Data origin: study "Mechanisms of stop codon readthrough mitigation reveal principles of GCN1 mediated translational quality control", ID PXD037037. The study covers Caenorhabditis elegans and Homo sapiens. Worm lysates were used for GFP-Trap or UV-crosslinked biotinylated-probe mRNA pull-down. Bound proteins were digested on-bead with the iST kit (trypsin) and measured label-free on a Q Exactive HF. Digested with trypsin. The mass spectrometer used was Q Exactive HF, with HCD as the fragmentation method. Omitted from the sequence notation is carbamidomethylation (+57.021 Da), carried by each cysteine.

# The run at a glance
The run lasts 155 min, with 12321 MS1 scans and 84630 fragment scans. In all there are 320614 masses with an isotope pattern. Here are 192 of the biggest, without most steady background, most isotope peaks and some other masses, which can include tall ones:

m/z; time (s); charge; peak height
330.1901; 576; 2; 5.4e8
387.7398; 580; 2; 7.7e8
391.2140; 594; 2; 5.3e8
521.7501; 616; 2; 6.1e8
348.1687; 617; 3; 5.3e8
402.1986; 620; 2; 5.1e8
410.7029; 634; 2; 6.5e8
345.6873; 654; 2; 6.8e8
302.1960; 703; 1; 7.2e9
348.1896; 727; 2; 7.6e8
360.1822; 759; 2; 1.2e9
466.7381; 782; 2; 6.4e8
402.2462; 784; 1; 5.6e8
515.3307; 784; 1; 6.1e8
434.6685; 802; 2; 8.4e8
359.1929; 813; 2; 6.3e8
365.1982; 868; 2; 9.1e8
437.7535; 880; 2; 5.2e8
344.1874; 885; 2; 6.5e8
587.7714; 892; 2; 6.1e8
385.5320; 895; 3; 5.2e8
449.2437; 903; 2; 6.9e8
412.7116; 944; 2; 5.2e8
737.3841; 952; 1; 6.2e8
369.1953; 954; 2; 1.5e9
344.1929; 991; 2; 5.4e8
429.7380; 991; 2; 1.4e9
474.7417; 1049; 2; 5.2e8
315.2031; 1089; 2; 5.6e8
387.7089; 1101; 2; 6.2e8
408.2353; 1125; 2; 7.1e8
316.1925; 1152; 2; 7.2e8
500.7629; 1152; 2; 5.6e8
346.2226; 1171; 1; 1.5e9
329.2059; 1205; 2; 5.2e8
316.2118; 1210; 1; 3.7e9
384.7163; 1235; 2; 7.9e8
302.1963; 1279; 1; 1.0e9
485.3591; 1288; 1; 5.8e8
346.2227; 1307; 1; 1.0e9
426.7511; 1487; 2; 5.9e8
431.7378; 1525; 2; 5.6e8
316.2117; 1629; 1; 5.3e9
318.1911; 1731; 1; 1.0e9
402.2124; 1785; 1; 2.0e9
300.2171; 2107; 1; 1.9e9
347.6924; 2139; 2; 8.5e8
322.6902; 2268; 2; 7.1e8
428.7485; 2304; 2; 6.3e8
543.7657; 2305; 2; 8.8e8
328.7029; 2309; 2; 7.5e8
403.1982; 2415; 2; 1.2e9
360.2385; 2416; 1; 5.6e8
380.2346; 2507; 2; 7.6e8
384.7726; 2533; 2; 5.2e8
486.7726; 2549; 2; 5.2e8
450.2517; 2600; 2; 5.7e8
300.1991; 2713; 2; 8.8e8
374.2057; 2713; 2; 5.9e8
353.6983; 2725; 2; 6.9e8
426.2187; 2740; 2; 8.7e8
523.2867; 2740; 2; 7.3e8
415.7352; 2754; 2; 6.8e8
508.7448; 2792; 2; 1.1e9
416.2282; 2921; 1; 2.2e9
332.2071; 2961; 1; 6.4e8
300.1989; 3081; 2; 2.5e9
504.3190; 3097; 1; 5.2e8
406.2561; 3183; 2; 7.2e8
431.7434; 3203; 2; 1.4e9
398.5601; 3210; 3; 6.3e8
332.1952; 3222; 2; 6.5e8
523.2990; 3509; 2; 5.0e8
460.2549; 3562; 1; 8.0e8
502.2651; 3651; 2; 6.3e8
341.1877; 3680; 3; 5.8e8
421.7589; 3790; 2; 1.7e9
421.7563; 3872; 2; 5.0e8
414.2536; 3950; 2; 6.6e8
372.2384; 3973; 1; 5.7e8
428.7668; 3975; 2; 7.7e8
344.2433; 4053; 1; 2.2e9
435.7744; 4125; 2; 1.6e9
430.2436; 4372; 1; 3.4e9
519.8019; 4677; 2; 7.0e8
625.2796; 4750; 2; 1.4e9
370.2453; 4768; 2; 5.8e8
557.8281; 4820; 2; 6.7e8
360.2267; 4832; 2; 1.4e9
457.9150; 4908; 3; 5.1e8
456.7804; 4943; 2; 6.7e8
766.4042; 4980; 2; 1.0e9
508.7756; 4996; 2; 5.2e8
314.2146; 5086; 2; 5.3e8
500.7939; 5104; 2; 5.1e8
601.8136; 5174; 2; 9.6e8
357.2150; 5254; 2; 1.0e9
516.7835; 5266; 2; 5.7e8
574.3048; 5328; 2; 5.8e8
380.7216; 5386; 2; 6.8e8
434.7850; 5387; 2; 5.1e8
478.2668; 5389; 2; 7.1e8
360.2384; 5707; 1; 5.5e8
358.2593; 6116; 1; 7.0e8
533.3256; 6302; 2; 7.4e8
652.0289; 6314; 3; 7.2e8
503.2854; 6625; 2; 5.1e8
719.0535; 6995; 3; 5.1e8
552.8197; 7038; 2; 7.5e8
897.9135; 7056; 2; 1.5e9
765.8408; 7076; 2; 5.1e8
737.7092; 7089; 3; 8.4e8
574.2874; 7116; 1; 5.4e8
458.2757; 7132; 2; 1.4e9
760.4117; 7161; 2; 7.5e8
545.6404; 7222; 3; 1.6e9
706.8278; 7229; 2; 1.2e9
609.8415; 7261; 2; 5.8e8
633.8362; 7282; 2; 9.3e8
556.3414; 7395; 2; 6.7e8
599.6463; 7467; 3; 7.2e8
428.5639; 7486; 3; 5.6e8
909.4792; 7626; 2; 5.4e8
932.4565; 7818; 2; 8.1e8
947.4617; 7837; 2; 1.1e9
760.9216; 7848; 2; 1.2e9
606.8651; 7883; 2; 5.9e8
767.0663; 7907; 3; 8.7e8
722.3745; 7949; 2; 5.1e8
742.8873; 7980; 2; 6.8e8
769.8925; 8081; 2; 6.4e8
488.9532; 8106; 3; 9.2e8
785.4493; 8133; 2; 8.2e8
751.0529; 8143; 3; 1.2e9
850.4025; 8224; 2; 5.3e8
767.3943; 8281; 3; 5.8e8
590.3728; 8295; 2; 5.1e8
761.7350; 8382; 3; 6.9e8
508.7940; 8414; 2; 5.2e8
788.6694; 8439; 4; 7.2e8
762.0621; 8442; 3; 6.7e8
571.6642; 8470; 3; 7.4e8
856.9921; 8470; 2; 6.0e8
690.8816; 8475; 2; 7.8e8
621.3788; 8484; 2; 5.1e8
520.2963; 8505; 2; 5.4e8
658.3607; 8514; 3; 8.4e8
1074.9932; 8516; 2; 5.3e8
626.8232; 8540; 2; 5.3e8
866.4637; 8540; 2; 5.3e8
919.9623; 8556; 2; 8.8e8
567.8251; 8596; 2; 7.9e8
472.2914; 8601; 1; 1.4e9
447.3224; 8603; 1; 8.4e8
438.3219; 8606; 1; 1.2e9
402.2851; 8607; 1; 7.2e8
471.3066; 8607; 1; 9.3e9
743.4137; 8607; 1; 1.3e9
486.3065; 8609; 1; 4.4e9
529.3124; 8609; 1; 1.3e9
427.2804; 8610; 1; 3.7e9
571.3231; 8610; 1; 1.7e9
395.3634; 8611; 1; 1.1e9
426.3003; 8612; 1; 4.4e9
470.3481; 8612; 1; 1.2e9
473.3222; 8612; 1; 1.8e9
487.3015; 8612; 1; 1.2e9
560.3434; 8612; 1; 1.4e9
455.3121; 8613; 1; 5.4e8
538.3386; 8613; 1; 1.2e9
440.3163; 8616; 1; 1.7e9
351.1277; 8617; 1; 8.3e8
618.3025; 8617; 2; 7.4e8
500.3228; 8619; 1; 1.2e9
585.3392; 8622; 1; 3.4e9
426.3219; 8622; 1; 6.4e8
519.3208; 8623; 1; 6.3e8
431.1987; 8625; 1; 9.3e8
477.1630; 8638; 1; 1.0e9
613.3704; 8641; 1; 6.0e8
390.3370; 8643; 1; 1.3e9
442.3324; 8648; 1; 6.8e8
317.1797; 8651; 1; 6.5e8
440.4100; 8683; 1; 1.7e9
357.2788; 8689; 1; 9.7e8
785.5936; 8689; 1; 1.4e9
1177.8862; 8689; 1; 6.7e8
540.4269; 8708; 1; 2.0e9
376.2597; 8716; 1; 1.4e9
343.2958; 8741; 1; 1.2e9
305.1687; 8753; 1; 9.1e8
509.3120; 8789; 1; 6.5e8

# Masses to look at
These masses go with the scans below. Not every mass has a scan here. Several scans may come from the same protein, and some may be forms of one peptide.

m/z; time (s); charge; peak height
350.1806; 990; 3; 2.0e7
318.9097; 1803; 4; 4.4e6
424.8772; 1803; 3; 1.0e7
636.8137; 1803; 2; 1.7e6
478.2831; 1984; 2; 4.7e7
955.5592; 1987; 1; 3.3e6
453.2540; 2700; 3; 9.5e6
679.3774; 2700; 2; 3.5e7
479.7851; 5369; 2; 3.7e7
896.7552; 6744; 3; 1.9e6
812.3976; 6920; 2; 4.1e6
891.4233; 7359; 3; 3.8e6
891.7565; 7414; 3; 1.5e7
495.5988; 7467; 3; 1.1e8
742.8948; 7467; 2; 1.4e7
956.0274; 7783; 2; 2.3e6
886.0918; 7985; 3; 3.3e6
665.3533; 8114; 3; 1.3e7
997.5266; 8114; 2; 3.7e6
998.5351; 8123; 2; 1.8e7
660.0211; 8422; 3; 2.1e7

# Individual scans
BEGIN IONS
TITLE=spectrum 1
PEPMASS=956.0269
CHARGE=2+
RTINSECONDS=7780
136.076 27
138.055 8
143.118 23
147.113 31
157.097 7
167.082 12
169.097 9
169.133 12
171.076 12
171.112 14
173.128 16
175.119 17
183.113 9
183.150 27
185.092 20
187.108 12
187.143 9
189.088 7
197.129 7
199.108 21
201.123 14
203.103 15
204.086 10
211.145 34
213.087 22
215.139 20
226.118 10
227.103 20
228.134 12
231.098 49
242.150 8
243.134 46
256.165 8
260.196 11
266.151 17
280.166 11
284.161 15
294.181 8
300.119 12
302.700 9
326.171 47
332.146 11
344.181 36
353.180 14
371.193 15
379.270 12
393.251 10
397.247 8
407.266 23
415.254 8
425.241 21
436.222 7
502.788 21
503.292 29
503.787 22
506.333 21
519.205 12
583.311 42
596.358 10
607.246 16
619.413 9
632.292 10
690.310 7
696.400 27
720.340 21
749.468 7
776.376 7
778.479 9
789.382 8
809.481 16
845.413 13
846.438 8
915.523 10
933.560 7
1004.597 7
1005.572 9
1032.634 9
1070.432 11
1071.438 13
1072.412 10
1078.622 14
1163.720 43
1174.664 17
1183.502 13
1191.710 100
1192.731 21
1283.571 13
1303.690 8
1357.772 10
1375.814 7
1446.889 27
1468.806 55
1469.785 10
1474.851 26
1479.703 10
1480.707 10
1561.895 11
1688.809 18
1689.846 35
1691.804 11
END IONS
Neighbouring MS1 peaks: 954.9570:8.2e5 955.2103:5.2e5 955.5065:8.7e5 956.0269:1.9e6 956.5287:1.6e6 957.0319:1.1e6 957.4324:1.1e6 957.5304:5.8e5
Suggested sequence: LETVPLRPTALPSVSTET
Posterior probability: 0.99
Protein: ZZ-type domain-containing protein (sqst-1, Q22436)
Identified fragments: 720.340 -> y7 | 1468.806 -> y14 | 243.134 -> b2 | 344.181 -> b3 | 809.481 -> b7 | 1078.622 -> b10 | 1191.710 -> b11 | 596.358 -> b11^2 | 1474.851 -> b14 | 1561.895 -> b15 | 231.098 -> y2-H2O | 332.146 -> y3-H2O | 326.171 -> b3-H2O | 425.241 -> b4-H2O | 1357.772 -> b13-H2O | 215.139 -> a2 | 1163.720 -> a11 | 266.151 -> internal-PSV-H2O | 284.161 -> internal-PSV | 371.193 -> internal-PSVS | 397.247 -> internal-LPSV

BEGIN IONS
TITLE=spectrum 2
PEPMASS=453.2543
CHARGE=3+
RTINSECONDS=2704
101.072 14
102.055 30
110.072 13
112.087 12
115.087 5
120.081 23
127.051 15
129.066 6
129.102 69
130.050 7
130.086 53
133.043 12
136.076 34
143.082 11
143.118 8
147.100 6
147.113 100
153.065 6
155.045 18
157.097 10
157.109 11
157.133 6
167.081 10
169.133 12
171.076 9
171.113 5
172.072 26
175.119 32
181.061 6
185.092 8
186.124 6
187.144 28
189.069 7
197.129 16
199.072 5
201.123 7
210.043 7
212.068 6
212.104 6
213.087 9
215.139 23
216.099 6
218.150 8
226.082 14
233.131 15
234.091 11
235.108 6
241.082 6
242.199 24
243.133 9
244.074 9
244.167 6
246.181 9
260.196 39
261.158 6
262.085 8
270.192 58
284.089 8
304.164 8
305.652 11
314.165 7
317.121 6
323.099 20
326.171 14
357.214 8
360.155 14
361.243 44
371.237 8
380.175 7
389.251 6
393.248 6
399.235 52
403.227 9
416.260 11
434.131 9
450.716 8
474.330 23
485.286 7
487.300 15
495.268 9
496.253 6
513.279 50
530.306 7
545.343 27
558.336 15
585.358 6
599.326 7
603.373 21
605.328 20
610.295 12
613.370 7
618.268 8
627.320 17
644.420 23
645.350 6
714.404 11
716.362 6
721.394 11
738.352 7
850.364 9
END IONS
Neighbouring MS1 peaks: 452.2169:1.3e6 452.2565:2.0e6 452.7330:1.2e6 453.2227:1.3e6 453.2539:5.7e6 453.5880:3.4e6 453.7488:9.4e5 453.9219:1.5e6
Suggested sequence: RIENNQELTLK
Posterior probability: 0.99
Protein: ZZ-type domain-containing protein (sqst-1, Q22436)
Identified fragments: 147.113 -> y1 | 260.196 -> y2 | 361.243 -> y3 | 474.330 -> y4 | 603.373 -> y5 | 270.192 -> b2 | 399.235 -> b3 | 513.279 -> b4 | 627.320 -> b5 | 314.165 -> b5^2 | 129.102 -> y1-H2O | 130.086 -> y1-NH3 | 585.358 -> y5-H2O | 714.404 -> y6-NH3 | 357.214 -> y6-H2O^2 | 495.268 -> b4-H2O | 496.253 -> b4-NH3 | 610.295 -> b5-NH3 | 305.652 -> b5-NH3^2 | 738.352 -> b6-NH3 | 242.199 -> a2 | 371.237 -> a3 | 485.286 -> a4 | 599.326 -> a5 | 101.072 -> immonium Q | 102.055 -> immonium E | 112.087 -> immonium R-NH3

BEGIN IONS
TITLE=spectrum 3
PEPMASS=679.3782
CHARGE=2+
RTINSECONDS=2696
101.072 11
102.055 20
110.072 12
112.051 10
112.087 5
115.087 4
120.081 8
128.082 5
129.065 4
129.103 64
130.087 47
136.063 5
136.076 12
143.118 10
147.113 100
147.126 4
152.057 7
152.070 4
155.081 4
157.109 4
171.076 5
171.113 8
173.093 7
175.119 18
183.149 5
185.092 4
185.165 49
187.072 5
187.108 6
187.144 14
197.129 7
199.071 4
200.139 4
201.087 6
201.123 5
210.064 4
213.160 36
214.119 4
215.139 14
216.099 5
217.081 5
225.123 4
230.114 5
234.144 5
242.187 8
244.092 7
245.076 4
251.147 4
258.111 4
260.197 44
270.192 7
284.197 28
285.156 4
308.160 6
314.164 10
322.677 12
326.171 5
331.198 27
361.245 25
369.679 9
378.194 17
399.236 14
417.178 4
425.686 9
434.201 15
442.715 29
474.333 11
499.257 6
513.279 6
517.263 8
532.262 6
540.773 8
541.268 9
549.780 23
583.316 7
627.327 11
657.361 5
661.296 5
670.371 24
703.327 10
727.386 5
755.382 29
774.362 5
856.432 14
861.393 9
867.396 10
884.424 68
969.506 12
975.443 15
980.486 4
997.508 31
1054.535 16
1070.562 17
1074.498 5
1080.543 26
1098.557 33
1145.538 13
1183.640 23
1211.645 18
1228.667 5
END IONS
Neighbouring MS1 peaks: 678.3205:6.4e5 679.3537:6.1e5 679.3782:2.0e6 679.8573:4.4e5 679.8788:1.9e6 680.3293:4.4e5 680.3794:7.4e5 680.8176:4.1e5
Same neutral mass as scan 2, in a different charge state and at about the same time. The peaks in common include scan 2's b3, b4, b5, b5^2, y1, y2, y3 and y4.
Suggested sequence: RIENNQELTLK
Posterior probability: 0.99
Protein: ZZ-type domain-containing protein (sqst-1, Q22436)
Identified fragments: 147.113 -> y1 | 260.197 -> y2 | 361.245 -> y3 | 474.333 -> y4 | 270.192 -> b2 | 399.236 -> b3 | 513.279 -> b4 | 627.327 -> b5 | 314.164 -> b5^2 | 755.382 -> b6 | 378.194 -> b6^2 | 884.424 -> b7 | 442.715 -> b7^2 | 997.508 -> b8 | 499.257 -> b8^2 | 1098.557 -> b9 | 549.780 -> b9^2 | 1211.645 -> b10 | 129.103 -> y1-H2O | 130.087 -> y1-NH3 | 242.187 -> y2-H2O | 1183.640 -> y10-H2O | 369.679 -> b6-NH3^2 | 867.396 -> b7-NH3 | 434.201 -> b7-NH3^2 | 980.486 -> b8-NH3 | 1080.543 -> b9-H2O | 540.773 -> b9-H2O^2 | 541.268 -> b9-NH3^2 | 727.386 -> a6 | 856.432 -> a7 | 1070.562 -> a9 | 670.371 -> precursor-H2O^2 | 187.144 -> internal-LT-CO | 197.129 -> internal-LT-H2O | 215.139 -> internal-LT | 216.099 -> internal-EN-CO | 230.114 -> internal-QE-CO | 244.092 -> internal-EN | 258.111 -> internal-QE | 101.072 -> immonium Q | 102.055 -> immonium E | 112.087 -> immonium R-NH3

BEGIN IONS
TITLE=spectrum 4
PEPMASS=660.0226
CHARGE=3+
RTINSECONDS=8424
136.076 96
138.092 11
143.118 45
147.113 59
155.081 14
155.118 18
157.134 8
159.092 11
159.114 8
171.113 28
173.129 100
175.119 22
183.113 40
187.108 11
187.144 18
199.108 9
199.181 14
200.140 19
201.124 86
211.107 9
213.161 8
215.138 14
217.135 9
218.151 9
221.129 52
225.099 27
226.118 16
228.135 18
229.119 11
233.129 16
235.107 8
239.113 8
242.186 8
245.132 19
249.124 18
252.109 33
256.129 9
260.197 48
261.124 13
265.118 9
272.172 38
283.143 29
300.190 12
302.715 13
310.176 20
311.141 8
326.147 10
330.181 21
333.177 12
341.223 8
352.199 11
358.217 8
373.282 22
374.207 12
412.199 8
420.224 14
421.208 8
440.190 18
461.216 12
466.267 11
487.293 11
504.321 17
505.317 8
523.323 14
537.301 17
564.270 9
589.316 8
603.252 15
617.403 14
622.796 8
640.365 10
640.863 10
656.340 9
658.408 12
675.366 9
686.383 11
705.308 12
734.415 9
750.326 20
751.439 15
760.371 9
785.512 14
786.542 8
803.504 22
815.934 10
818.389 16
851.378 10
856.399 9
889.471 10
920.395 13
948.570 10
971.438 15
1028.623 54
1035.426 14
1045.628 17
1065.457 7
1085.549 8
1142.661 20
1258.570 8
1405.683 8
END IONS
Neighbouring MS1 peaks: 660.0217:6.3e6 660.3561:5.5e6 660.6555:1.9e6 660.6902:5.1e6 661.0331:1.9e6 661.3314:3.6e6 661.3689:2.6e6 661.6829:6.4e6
Suggested sequence: VTFYTSHNPQSVLMILK
Posterior probability: 0.99
Protein: ZZ-type domain-containing protein (sqst-1, Q22436)
Identified fragments: 147.113 -> y1 | 260.197 -> y2 | 373.282 -> y3 | 187.144 -> y3^2 | 504.321 -> y4 | 617.403 -> y5 | 803.504 -> y7 | 1028.623 -> y9 | 1142.661 -> y10 | 640.365 -> y11^2 | 815.934 -> y14^2 | 889.471 -> y15^2 | 201.124 -> b2 | 242.186 -> y2-H2O | 487.293 -> y4-NH3 | 675.366 -> y12-NH3^2 | 183.113 -> b2-H2O | 330.181 -> b3-H2O | 818.389 -> b7-H2O | 173.129 -> a2 | 300.190 -> internal-SVL | 326.147 -> internal-TSH | 358.217 -> internal-LMI | 440.190 -> internal-TSHN | 656.340 -> internal-PQSVLM | 136.076 -> immonium Y | 640.863 -> y11^2 M+1

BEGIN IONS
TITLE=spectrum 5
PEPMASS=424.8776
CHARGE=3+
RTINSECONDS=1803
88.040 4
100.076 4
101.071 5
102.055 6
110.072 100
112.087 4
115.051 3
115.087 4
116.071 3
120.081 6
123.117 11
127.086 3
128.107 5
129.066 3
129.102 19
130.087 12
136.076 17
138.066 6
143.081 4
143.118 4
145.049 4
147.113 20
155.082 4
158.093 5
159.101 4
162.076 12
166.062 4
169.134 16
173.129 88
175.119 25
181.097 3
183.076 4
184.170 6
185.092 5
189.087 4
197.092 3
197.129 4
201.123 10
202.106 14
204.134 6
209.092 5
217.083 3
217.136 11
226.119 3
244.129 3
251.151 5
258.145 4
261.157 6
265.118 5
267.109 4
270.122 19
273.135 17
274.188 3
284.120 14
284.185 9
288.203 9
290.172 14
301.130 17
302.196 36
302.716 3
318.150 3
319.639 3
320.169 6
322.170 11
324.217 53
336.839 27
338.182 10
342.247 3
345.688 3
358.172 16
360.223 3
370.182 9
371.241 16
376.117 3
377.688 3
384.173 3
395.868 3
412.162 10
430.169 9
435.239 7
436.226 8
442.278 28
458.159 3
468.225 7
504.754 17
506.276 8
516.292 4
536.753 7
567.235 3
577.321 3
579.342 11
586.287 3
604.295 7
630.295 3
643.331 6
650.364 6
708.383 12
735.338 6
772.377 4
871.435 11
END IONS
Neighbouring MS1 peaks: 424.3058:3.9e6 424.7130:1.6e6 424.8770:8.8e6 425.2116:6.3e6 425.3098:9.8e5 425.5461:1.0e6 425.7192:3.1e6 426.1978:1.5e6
Suggested sequence: SLHYEHAM[+15.9949]IR
Posterior probability: 0.99
Protein: ZZ-type domain-containing protein (sqst-1, Q22436)
Identified fragments: 175.119 -> y1 | 288.203 -> y2 | 435.239 -> y3 | 506.276 -> y4 | 643.331 -> y5 | 322.170 -> y5^2 | 772.377 -> y6 | 468.225 -> y7^2 | 536.753 -> y8^2 | 358.172 -> y8^3 | 395.868 -> y9^3 | 201.123 -> b2 | 338.182 -> b3 | 630.295 -> b5 | 384.173 -> b6^2 | 158.093 -> y1-NH3 | 371.241 -> y3-CH4SO | 442.278 -> y4-CH4SO | 290.172 -> y5-CH4SO^2 | 708.383 -> y6-CH4SO | 377.688 -> y6-H2O^2 | 436.226 -> y7-CH4SO^2 | 504.754 -> y8-CH4SO^2 | 320.169 -> b3-H2O | 173.129 -> a2 | 412.162 -> internal-HYE-H2O | 430.169 -> internal-HYE | 567.235 -> internal-HYEH | 102.055 -> immonium E | 110.072 -> immonium H | 112.087 -> immonium R-NH3 | 136.076 -> immonium Y

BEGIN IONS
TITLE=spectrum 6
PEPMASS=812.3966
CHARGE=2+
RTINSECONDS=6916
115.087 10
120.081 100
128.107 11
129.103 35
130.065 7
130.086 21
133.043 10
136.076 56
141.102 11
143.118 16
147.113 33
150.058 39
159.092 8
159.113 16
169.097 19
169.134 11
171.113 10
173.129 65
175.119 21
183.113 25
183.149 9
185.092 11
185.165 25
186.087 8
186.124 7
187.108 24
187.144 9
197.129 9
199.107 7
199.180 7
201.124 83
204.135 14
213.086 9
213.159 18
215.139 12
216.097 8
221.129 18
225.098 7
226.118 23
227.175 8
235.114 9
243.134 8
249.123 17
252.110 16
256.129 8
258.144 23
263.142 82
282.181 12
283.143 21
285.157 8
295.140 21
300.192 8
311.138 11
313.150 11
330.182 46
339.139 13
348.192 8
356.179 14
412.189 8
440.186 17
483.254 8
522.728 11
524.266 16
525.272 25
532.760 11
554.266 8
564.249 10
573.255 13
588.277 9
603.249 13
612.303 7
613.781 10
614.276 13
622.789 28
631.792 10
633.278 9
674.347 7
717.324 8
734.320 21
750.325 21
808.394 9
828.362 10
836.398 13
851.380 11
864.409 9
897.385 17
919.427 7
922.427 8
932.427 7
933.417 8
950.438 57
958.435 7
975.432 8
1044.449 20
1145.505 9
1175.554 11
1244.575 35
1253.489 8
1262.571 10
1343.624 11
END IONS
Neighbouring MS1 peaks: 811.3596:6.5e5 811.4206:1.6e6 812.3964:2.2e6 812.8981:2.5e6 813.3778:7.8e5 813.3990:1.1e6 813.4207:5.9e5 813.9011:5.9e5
Compared with scan 4, this peptide measures about 354.27 Da lighter. Recurring here: scan 4's b2. Shifted by that mass: that scan's y4 to 150.058 (y1 here), y5 to 263.142 (y2 here).
Suggested sequence: VTFYTSHNPQSVLM
Posterior probability: 0.99
Protein: ZZ-type domain-containing protein (sqst-1, Q22436)
Identified fragments: 150.058 -> y1 | 263.142 -> y2 | 201.124 -> b2 | 348.192 -> b3 | 612.303 -> b5 | 836.398 -> b7 | 950.438 -> b8 | 1175.554 -> b10 | 588.277 -> b10^2 | 1262.571 -> b11 | 631.792 -> b11^2 | 183.113 -> b2-H2O | 330.182 -> b3-H2O | 932.427 -> b8-H2O | 933.417 -> b8-NH3 | 1244.575 -> b11-H2O | 622.789 -> b11-H2O^2 | 173.129 -> a2 | 808.394 -> a7 | 159.113 -> internal-SV-CO | 169.097 -> internal-SV-H2O | 185.165 -> internal-VL-CO | 187.108 -> internal-SV | 213.159 -> internal-VL | 216.097 -> internal-QS | 221.129 -> internal-TF-CO | 225.098 -> internal-SH | 226.118 -> internal-PQ | 249.123 -> internal-TF | 252.110 -> internal-HN | 282.181 -> internal-SVL-H2O | 283.143 -> internal-FY-CO | 295.140 -> internal-PQS-H2O | 300.192 -> internal-SVL | 311.138 -> internal-FY | 313.150 -> internal-PQS | 339.139 -> internal-SHN | 412.189 -> internal-TFY | 440.186 -> internal-TSHN | 120.081 -> immonium F | 136.076 -> immonium Y

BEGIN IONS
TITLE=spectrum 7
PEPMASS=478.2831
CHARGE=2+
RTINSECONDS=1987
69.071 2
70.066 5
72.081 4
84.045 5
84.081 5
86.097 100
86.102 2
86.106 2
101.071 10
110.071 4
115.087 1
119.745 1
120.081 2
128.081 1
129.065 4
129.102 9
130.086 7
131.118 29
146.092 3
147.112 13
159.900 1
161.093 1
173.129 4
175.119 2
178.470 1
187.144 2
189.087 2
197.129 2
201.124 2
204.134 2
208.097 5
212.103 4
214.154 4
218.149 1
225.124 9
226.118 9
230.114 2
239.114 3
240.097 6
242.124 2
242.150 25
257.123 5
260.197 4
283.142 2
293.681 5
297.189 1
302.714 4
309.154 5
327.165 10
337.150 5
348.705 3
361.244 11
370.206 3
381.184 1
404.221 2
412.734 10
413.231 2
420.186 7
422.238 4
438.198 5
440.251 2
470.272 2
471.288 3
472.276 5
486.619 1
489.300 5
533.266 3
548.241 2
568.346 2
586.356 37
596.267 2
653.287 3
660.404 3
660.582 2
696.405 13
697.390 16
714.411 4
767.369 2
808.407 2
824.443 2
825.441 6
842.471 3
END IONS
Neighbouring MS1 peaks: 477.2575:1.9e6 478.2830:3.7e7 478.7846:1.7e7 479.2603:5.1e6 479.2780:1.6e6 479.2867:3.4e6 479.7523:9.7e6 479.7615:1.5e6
Suggested sequence: IQQPQTIK
Posterior probability: 0.99
Protein: ZZ-type domain-containing protein (sqst-1, Q22436)
Identified fragments: 147.112 -> y1 | 260.197 -> y2 | 361.244 -> y3 | 489.300 -> y4 | 586.356 -> y5 | 293.681 -> y5^2 | 714.411 -> y6 | 842.471 -> y7 | 242.150 -> b2 | 370.206 -> b3 | 129.102 -> y1-H2O | 130.086 -> y1-NH3 | 471.288 -> y4-H2O | 472.276 -> y4-NH3 | 568.346 -> y5-H2O | 696.405 -> y6-H2O | 697.390 -> y6-NH3 | 348.705 -> y6-H2O^2 | 825.441 -> y7-NH3 | 412.734 -> y7-H2O^2 | 413.231 -> y7-NH3^2 | 225.124 -> b2-NH3 | 214.154 -> a2 | 212.103 -> internal-QT-H2O | 226.118 -> internal-QP | 230.114 -> internal-QT | 257.123 -> internal-QQ | 309.154 -> internal-PQT-H2O | 327.165 -> internal-PQT | 440.251 -> internal-PQTI | 70.066 -> immonium P | 84.045 -> immonium Q-NH3 | 84.081 -> immonium K-NH3 | 86.097 -> immonium L/I | 101.071 -> immonium Q

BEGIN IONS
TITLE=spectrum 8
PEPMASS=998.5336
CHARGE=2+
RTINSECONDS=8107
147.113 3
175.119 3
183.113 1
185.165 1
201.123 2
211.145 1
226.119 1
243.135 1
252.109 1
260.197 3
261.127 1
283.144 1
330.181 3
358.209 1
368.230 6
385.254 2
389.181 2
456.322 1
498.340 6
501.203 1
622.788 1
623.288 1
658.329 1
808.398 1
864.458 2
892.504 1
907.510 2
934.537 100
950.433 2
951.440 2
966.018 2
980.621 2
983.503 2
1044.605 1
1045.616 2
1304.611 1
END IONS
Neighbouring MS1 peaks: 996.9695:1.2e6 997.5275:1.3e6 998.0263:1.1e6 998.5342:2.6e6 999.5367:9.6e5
Suggested sequence: VTFYTSHNPQSVLM[+15.9949]ILK via the M+2 peak
Posterior probability: 0.70
Close rivals: VTFYTSHNP[+15.9949]QSVLMILK via the M+2 peak 0.05
Localization is not certain.
Protein: ZZ-type domain-containing protein (sqst-1, Q22436), if the peptide is right
Identified fragments, assuming the first: 147.113 -> y1 | 260.197 -> y2 | 1044.605 -> y9 | 201.123 -> b2 | 950.433 -> b8 | 183.113 -> b2-H2O | 330.181 -> b3-H2O | 622.788 -> b11-H2O^2 | 623.288 -> b11-NH3^2 | 951.440 -> b8 M+1 | 1045.616 -> y9 M+1

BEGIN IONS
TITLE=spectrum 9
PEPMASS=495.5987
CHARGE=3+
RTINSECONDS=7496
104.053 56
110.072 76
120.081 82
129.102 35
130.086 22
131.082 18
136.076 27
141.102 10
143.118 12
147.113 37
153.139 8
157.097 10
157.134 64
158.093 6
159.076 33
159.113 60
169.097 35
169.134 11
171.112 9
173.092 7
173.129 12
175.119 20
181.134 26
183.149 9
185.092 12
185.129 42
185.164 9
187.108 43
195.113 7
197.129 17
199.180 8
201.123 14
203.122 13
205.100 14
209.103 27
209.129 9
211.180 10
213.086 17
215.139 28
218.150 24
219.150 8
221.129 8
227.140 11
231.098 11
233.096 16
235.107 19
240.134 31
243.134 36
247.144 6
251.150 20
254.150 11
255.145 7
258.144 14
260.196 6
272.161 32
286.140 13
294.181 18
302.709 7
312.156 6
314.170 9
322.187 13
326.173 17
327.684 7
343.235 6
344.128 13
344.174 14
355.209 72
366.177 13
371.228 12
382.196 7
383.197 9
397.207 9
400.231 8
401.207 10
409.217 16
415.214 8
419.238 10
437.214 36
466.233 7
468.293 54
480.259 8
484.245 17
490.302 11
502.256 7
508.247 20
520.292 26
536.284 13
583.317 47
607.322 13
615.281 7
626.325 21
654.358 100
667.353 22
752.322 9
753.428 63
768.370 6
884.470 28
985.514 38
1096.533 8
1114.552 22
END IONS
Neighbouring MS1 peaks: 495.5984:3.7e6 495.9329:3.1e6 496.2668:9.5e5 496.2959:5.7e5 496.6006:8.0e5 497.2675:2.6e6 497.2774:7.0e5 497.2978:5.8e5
Suggested sequence: VSALETMVADLHAK
Posterior probability: 0.99
Protein: ZZ-type domain-containing protein (sqst-1, Q22436)
Identified fragments: 147.113 -> y1 | 218.150 -> y2 | 355.209 -> y3 | 468.293 -> y4 | 583.317 -> y5 | 654.358 -> y6 | 327.684 -> y6^2 | 753.428 -> y7 | 884.470 -> y8 | 985.514 -> y9 | 1114.552 -> y10 | 187.108 -> b2 | 258.144 -> b3 | 371.228 -> b4 | 129.102 -> y1-H2O | 130.086 -> y1-NH3 | 201.123 -> y2-NH3 | 1096.533 -> y10-H2O | 169.097 -> b2-H2O | 240.134 -> b3-H2O | 159.113 -> a2 | 343.235 -> a4 | 131.082 -> internal-SA-CO | 143.118 -> internal-VA-CO | 157.134 -> internal-AL-CO | 159.076 -> internal-SA | 171.112 -> internal-VA | 185.129 -> internal-AL | 205.100 -> internal-TM-CO | 209.103 -> internal-HA | 213.086 -> internal-ET-H2O | 215.139 -> internal-LE-CO | 231.098 -> internal-ET | 233.096 -> internal-TM | 243.134 -> internal-LE | 251.150 -> internal-LH | 254.150 -> internal-SAL-H2O | 272.161 -> internal-SAL | 286.140 -> internal-VAD | 314.170 -> internal-ALE | 322.187 -> internal-LHA | 366.177 -> internal-DLH | 437.214 -> internal-ADLH | 104.053 -> immonium M | 110.072 -> immonium H

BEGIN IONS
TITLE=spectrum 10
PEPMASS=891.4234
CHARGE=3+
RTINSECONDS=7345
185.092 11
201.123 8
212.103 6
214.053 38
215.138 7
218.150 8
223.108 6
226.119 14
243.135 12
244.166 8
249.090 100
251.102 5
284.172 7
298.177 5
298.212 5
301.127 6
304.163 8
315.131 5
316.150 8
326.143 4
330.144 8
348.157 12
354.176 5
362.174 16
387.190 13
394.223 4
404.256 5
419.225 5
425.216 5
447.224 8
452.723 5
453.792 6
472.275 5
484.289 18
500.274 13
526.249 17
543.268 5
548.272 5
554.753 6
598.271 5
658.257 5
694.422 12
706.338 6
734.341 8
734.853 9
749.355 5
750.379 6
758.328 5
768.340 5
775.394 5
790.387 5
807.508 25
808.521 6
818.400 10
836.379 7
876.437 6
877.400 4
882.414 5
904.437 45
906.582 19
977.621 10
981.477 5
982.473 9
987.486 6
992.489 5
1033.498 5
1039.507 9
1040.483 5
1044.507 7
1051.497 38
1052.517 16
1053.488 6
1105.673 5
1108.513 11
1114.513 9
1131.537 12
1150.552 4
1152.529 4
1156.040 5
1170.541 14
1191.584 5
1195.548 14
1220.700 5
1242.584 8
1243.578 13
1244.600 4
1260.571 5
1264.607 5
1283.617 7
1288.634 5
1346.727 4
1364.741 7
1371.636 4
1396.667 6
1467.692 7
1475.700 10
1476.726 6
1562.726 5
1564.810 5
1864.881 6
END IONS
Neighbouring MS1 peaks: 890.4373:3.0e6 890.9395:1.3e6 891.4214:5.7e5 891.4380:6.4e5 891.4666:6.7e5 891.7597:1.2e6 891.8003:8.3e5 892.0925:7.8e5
Suggested sequence: TM[+15.9949]IPSYVTSNSPNNVFPTYMQHK
Posterior probability: 0.99
Protein: ZZ-type domain-containing protein (sqst-1, Q22436)
Identified fragments: 284.172 -> y2 | 543.268 -> y4 | 706.338 -> y5 | 904.437 -> y7 | 452.723 -> y7^2 | 1051.497 -> y8 | 526.249 -> y8^2 | 1150.552 -> y9 | 1264.607 -> y10 | 1475.700 -> y12 | 1562.726 -> y13 | 882.414 -> y15^2 | 1864.881 -> y16 | 982.473 -> y17^2 | 1156.040 -> y20^2 | 249.090 -> b2 | 362.174 -> b3 | 394.223 -> y3-H2O | 1033.498 -> y8-H2O | 185.092 -> b2-CH4SO | 298.177 -> b3-CH4SO | 790.387 -> b7-H2O | 330.144 -> internal-PSY-H2O | 348.157 -> internal-PSY | 425.216 -> internal-PNNV | 447.224 -> internal-PSYV | 548.272 -> internal-PSYVT | 758.328 -> internal-PTYMQH

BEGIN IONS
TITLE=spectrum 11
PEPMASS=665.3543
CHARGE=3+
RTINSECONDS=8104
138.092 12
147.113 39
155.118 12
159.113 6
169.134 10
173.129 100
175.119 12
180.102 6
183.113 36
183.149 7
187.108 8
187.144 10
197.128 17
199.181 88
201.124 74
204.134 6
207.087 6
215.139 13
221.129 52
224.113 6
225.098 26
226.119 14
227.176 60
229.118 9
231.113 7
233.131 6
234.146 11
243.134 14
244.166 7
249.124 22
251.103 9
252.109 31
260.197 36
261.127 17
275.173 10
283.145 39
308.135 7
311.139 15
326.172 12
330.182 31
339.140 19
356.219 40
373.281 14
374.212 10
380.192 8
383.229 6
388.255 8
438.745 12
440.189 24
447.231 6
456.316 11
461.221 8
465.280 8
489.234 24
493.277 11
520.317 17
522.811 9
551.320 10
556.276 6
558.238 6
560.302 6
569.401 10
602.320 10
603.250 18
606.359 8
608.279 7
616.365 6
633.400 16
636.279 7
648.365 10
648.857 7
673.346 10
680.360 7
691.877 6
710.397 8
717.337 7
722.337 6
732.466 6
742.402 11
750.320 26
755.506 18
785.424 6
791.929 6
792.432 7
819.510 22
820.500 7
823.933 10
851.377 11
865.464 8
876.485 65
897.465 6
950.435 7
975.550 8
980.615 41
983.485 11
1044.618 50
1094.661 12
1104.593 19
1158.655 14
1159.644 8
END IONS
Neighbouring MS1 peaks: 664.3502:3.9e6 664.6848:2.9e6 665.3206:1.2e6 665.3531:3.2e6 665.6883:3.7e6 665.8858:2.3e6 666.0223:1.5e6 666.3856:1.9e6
Against scan 4, this peptide measures about 16.00 Da heavier. The peaks in common include scan 4's b2, y1, y2, y3 and y3^2. Moved by the same mass, divided by the ion's charge: that scan's y4 to 520.317, y5 to 633.400, y9 to 1044.618, y10 to 1158.655, y11^2 to 648.365.
Suggested sequence: VTFYTSHNPQSVLM[+15.9949]ILK
Posterior probability: 0.99
Protein: ZZ-type domain-containing protein (sqst-1, Q22436)
Identified fragments: 147.113 -> y1 | 260.197 -> y2 | 373.281 -> y3 | 187.144 -> y3^2 | 520.317 -> y4 | 633.400 -> y5 | 732.466 -> y6 | 1044.618 -> y9 | 522.811 -> y9^2 | 1158.655 -> y10 | 648.365 -> y11^2 | 691.877 -> y12^2 | 742.402 -> y13^2 | 823.933 -> y14^2 | 897.465 -> y15^2 | 201.124 -> b2 | 950.435 -> b8 | 456.316 -> y4-CH4SO | 569.401 -> y5-CH4SO | 755.506 -> y7-CH4SO | 465.280 -> y8-H2O^2 | 980.615 -> y9-CH4SO | 1094.661 -> y10-CH4SO | 616.365 -> y11-CH4SO^2 | 710.397 -> y13-CH4SO^2 | 791.929 -> y14-CH4SO^2 | 865.464 -> y15-CH4SO^2 | 183.113 -> b2-H2O | 330.182 -> b3-H2O | 173.129 -> a2 | 339.140 -> internal-SHN | 374.212 -> internal-LM[+15.9949]I | 440.189 -> internal-TSHN | 447.231 -> internal-SVLM[+15.9949] | 792.432 -> y14-CH4SO^2 M+1

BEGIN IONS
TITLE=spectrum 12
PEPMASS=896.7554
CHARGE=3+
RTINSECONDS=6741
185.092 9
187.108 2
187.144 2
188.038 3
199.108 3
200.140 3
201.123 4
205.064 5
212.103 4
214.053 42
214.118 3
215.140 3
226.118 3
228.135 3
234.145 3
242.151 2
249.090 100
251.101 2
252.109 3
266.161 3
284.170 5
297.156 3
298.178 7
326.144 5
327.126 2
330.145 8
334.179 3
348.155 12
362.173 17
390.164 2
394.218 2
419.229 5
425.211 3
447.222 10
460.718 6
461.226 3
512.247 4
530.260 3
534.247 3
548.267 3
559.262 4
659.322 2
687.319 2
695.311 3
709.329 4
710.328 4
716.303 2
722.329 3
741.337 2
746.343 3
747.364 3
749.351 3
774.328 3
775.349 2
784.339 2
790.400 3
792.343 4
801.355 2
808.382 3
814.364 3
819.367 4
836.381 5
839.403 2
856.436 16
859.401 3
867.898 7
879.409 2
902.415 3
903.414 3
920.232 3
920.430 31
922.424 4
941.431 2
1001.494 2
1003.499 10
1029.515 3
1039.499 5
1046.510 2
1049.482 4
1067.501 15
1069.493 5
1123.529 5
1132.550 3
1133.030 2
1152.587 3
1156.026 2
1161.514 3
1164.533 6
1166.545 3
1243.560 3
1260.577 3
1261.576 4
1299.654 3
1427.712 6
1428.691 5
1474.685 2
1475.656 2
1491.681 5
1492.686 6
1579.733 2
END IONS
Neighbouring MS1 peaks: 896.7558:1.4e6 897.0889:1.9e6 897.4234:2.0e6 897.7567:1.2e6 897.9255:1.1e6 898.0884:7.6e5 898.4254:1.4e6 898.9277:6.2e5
Compared with scan 10, the neutral mass is about 16.00 Da heavier. Recurring here: scan 10's b2, b3 and y2. Moved by the same mass, divided by the ion's charge: that scan's y4 to 559.262, y5 to 722.329, y7 to 920.430, y7^2 to 460.718, y8 to 1067.501.
Suggested sequence: TM[+15.9949]IPSYVTSNSPNNVFPTYM[+15.9949]QHK
Posterior probability: 0.99
Protein: ZZ-type domain-containing protein (sqst-1, Q22436)
Identified fragments: 284.170 -> y2 | 559.262 -> y4 | 722.329 -> y5 | 920.430 -> y7 | 460.718 -> y7^2 | 1067.501 -> y8 | 534.247 -> y8^2 | 1166.545 -> y9 | 1491.681 -> y12 | 746.343 -> y12^2 | 249.090 -> b2 | 362.173 -> b3 | 709.329 -> b6 | 808.382 -> b7 | 266.161 -> y2-H2O | 394.218 -> y3-H2O | 902.415 -> y7-H2O | 903.414 -> y7-NH3 | 1003.499 -> y8-CH4SO | 1049.482 -> y8-H2O | 1474.685 -> y12-NH3 | 185.092 -> b2-CH4SO | 1046.510 -> b10-CH4SO | 334.179 -> a3 | 326.144 -> internal-PNN | 330.145 -> internal-PSY-H2O | 348.155 -> internal-PSY | 425.211 -> internal-PNNV | 447.222 -> internal-PSYV | 548.267 -> internal-PSYVT | 1492.686 -> y12 M+1

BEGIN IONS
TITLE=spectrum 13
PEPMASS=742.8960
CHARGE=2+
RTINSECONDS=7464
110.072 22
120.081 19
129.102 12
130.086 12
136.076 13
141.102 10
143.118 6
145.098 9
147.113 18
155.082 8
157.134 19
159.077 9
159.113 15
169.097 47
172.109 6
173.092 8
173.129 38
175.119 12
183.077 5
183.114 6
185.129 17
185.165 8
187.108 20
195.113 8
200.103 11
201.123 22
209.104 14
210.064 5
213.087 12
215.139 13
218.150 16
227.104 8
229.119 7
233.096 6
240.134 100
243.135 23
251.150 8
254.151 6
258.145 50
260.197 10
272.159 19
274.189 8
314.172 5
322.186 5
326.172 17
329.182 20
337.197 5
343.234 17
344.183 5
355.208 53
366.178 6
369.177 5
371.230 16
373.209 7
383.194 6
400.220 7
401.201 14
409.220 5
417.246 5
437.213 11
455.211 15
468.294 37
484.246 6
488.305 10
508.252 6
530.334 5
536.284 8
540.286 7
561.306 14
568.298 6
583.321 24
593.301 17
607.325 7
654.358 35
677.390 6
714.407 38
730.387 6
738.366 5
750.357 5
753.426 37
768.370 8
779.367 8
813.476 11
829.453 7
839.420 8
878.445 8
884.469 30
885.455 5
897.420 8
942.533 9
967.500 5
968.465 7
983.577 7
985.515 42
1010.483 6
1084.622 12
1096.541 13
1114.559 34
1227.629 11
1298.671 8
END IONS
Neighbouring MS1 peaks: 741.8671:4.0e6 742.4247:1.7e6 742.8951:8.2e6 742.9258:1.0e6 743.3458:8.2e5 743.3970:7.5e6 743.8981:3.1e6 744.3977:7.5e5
The same neutral mass as scan 9, in a different charge state. Shared peaks include that scan's y3, y4, y5, y6, y7, y8, y9 and y10.
Suggested sequence: VSALETMVADLHAK
Posterior probability: 0.99
Protein: ZZ-type domain-containing protein (sqst-1, Q22436)
Identified fragments: 147.113 -> y1 | 218.150 -> y2 | 355.208 -> y3 | 468.294 -> y4 | 583.321 -> y5 | 654.358 -> y6 | 753.426 -> y7 | 884.469 -> y8 | 985.515 -> y9 | 1114.559 -> y10 | 1298.671 -> y12 | 187.108 -> b2 | 258.145 -> b3 | 371.230 -> b4 | 129.102 -> y1-H2O | 130.086 -> y1-NH3 | 201.123 -> y2-NH3 | 337.197 -> y3-H2O | 967.500 -> y9-H2O | 1096.541 -> y10-H2O | 169.097 -> b2-H2O | 240.134 -> b3-H2O | 159.113 -> a2 | 343.234 -> a4 | 157.134 -> internal-AL-CO | 159.077 -> internal-SA | 185.129 -> internal-AL | 209.104 -> internal-HA | 215.139 -> internal-LE-CO | 229.119 -> internal-DL | 233.096 -> internal-TM | 243.135 -> internal-LE | 251.150 -> internal-LH | 254.151 -> internal-SAL-H2O | 272.159 -> internal-SAL | 314.172 -> internal-ALE | 322.186 -> internal-LHA | 326.172 -> internal-LET-H2O | 344.183 -> internal-LET | 366.178 -> internal-DLH | 401.201 -> internal-SALE | 437.213 -> internal-ADLH | 110.072 -> immonium H

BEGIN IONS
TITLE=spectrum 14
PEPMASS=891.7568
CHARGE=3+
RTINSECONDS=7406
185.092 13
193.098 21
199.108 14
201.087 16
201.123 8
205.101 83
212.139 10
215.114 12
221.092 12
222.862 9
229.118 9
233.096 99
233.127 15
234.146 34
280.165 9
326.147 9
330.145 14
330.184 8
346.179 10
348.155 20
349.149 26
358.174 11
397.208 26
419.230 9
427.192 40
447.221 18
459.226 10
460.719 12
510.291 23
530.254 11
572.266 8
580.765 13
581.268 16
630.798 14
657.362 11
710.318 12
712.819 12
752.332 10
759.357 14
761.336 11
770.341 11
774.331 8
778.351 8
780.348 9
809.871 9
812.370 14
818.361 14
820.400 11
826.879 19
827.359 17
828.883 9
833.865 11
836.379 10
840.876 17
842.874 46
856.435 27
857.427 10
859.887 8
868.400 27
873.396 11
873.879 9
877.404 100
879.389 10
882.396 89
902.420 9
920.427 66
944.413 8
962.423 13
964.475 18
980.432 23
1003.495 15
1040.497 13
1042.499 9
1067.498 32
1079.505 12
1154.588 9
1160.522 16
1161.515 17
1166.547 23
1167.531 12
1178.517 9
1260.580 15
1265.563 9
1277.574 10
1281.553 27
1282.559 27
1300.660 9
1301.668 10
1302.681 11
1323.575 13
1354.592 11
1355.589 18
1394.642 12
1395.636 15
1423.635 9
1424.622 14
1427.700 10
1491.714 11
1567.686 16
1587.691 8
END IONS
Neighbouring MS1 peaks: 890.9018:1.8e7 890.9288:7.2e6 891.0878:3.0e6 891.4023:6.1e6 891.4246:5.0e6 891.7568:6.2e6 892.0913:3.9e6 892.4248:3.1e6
Suggested sequence: TMIPSYVTSNSPNNVFPTYM[+15.9949]QHK via the M+1 peak
Posterior probability: 0.80
Protein: ZZ-type domain-containing protein (sqst-1, Q22436), if the peptide is right
Identified fragments: 920.427 -> y7 | 460.719 -> y7^2 | 1067.498 -> y8 | 1166.547 -> y9 | 1394.642 -> y11 | 1491.714 -> y12 | 233.096 -> b2 | 346.179 -> b3 | 530.254 -> b5 | 856.435 -> y7-CH4SO | 902.420 -> y7-H2O | 1003.495 -> y8-CH4SO | 1427.700 -> y12-CH4SO | 1277.574 -> y22-NH3^2 | 1260.580 -> b12-H2O | 205.101 -> a2 | 326.147 -> internal-PNN | 330.145 -> internal-PSY-H2O | 348.155 -> internal-PSY | 447.221 -> internal-PSYV | 1395.636 -> y11 M+1

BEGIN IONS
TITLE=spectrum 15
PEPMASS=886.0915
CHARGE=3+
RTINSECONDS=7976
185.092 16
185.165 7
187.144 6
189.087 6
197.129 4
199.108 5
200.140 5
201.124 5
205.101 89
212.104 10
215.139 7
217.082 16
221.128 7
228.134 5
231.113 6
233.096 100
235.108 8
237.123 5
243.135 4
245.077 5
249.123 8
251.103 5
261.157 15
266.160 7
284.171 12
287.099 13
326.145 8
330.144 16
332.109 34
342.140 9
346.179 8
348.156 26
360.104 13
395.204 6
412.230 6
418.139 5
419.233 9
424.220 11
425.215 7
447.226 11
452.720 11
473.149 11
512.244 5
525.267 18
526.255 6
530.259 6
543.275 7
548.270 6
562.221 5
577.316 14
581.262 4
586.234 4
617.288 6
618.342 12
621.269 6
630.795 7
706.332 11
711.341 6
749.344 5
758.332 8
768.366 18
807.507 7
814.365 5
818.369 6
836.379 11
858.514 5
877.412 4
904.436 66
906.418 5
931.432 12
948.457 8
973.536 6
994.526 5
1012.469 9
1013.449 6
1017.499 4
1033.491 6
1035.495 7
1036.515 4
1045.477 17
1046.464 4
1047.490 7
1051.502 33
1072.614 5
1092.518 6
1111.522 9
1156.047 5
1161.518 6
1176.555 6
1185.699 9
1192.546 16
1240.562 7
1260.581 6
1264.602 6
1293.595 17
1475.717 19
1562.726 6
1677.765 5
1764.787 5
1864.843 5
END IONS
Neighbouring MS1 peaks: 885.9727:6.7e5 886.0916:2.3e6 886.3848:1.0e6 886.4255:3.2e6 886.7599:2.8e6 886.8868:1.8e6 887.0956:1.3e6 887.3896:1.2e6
Relative to scan 10, this peptide measures about 16.00 Da lighter. Recurring here: scan 10's y7^2, y8, y8^2, y10, y12, y13, y16 and y20^2. Shifted by that mass: that scan's b2 to 233.096, b3 to 346.179.
Suggested sequence: TMIPSYVTSNSPNNVFPTYMQHK
Posterior probability: 0.99
Protein: ZZ-type domain-containing protein (sqst-1, Q22436)
Identified fragments: 284.171 -> y2 | 412.230 -> y3 | 543.275 -> y4 | 706.332 -> y5 | 904.436 -> y7 | 452.720 -> y7^2 | 1051.502 -> y8 | 526.255 -> y8^2 | 1264.602 -> y10 | 1475.717 -> y12 | 1562.726 -> y13 | 1864.843 -> y16 | 1156.047 -> y20^2 | 233.096 -> b2 | 346.179 -> b3 | 530.259 -> b5 | 266.160 -> y2-H2O | 395.204 -> y3-NH3 | 1033.491 -> y8-H2O | 425.215 -> b4-H2O | 512.244 -> b5-H2O | 1260.581 -> b12-H2O | 205.101 -> a2 | 326.145 -> internal-PNN | 330.144 -> internal-PSY-H2O | 348.156 -> internal-PSY | 447.226 -> internal-PSYV | 548.270 -> internal-PSYVT | 621.269 -> internal-PTYMQ | 758.332 -> internal-PTYMQH

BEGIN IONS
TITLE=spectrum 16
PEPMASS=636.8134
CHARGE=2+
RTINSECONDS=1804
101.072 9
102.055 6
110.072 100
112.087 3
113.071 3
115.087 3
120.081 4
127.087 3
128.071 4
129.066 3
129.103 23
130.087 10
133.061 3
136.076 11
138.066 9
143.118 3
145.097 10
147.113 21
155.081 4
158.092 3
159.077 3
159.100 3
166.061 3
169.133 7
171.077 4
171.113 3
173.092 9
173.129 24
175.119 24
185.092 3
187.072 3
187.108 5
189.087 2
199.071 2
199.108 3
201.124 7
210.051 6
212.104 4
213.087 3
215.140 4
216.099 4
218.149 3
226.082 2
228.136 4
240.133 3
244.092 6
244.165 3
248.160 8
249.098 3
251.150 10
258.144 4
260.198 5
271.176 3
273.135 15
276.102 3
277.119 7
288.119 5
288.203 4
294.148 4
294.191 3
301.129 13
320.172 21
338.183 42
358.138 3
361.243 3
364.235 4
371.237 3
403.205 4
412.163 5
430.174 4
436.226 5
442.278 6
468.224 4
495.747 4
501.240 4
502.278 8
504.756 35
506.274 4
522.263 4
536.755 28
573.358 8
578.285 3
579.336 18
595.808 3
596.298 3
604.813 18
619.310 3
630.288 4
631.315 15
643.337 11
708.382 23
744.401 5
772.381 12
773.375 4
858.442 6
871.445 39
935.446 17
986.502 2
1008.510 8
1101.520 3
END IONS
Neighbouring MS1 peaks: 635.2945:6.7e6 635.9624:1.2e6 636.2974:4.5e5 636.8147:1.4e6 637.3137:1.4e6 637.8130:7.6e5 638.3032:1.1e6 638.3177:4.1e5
Same neutral mass as scan 5, in a different charge state and at about the same time. The peaks in common include scan 5's b5, y1, y2, y4, y5, y6, y7^2 and y8^2.
Suggested sequence: SLHYEHAM[+15.9949]IR
Posterior probability: 0.99
Protein: ZZ-type domain-containing protein (sqst-1, Q22436)
Identified fragments: 175.119 -> y1 | 288.203 -> y2 | 506.274 -> y4 | 643.337 -> y5 | 772.381 -> y6 | 935.446 -> y7 | 468.224 -> y7^2 | 536.755 -> y8^2 | 201.124 -> b2 | 338.183 -> b3 | 501.240 -> b4 | 630.288 -> b5 | 158.092 -> y1-NH3 | 271.176 -> y2-NH3 | 442.278 -> y4-CH4SO | 579.336 -> y5-CH4SO | 708.382 -> y6-CH4SO | 871.445 -> y7-CH4SO | 436.226 -> y7-CH4SO^2 | 504.756 -> y8-CH4SO^2 | 320.172 -> b3-H2O | 173.129 -> a2 | 604.813 -> precursor-CH4SO^2 | 412.163 -> internal-HYE-H2O | 430.174 -> internal-HYE | 102.055 -> immonium E | 110.072 -> immonium H | 112.087 -> immonium R-NH3 | 136.076 -> immonium Y

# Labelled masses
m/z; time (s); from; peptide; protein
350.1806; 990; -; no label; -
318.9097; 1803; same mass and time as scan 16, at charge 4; SLHYEHAM[+15.9949]IR; sqst-1
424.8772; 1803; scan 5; SLHYEHAM[+15.9949]IR; sqst-1
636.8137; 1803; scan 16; SLHYEHAM[+15.9949]IR; sqst-1
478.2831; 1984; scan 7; IQQPQTIK; sqst-1
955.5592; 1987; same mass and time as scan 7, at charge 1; IQQPQTIK; sqst-1
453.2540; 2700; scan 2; RIENNQELTLK; sqst-1
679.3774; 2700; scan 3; RIENNQELTLK; sqst-1
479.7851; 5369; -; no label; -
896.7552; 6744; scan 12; TM[+15.9949]IPSYVTSNSPNNVFPTYM[+15.9949]QHK; sqst-1
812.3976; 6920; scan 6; VTFYTSHNPQSVLM; sqst-1
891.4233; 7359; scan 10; TM[+15.9949]IPSYVTSNSPNNVFPTYMQHK; sqst-1
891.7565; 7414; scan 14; TMIPSYVTSNSPNNVFPTYM[+15.9949]QHK via the M+1 peak (uncertain); sqst-1, if the peptide is right
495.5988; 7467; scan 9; VSALETMVADLHAK; sqst-1
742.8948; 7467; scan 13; VSALETMVADLHAK; sqst-1
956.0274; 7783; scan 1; LETVPLRPTALPSVSTET; sqst-1
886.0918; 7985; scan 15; TMIPSYVTSNSPNNVFPTYMQHK; sqst-1
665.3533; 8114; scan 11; VTFYTSHNPQSVLM[+15.9949]ILK; sqst-1
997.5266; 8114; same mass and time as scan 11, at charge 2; VTFYTSHNPQSVLM[+15.9949]ILK; sqst-1
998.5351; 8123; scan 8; VTFYTSHNPQSVLM[+15.9949]ILK via the M+2 peak (uncertain); sqst-1, if the peptide is right
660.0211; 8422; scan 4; VTFYTSHNPQSVLMILK; sqst-1

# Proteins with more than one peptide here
- Scans 1, 2, 3, 4, 5, 6, 7, 9, 10, 11, 12, 13, 15 and 16: 8 peptides of ZZ-type domain-containing protein (sqst-1, Q22436). These scans cover residues 15-31, 91-108, 127-137, 149-162, 214-223 and 230-260 of its 693 residues. Scans 8 and 14 may belong here too.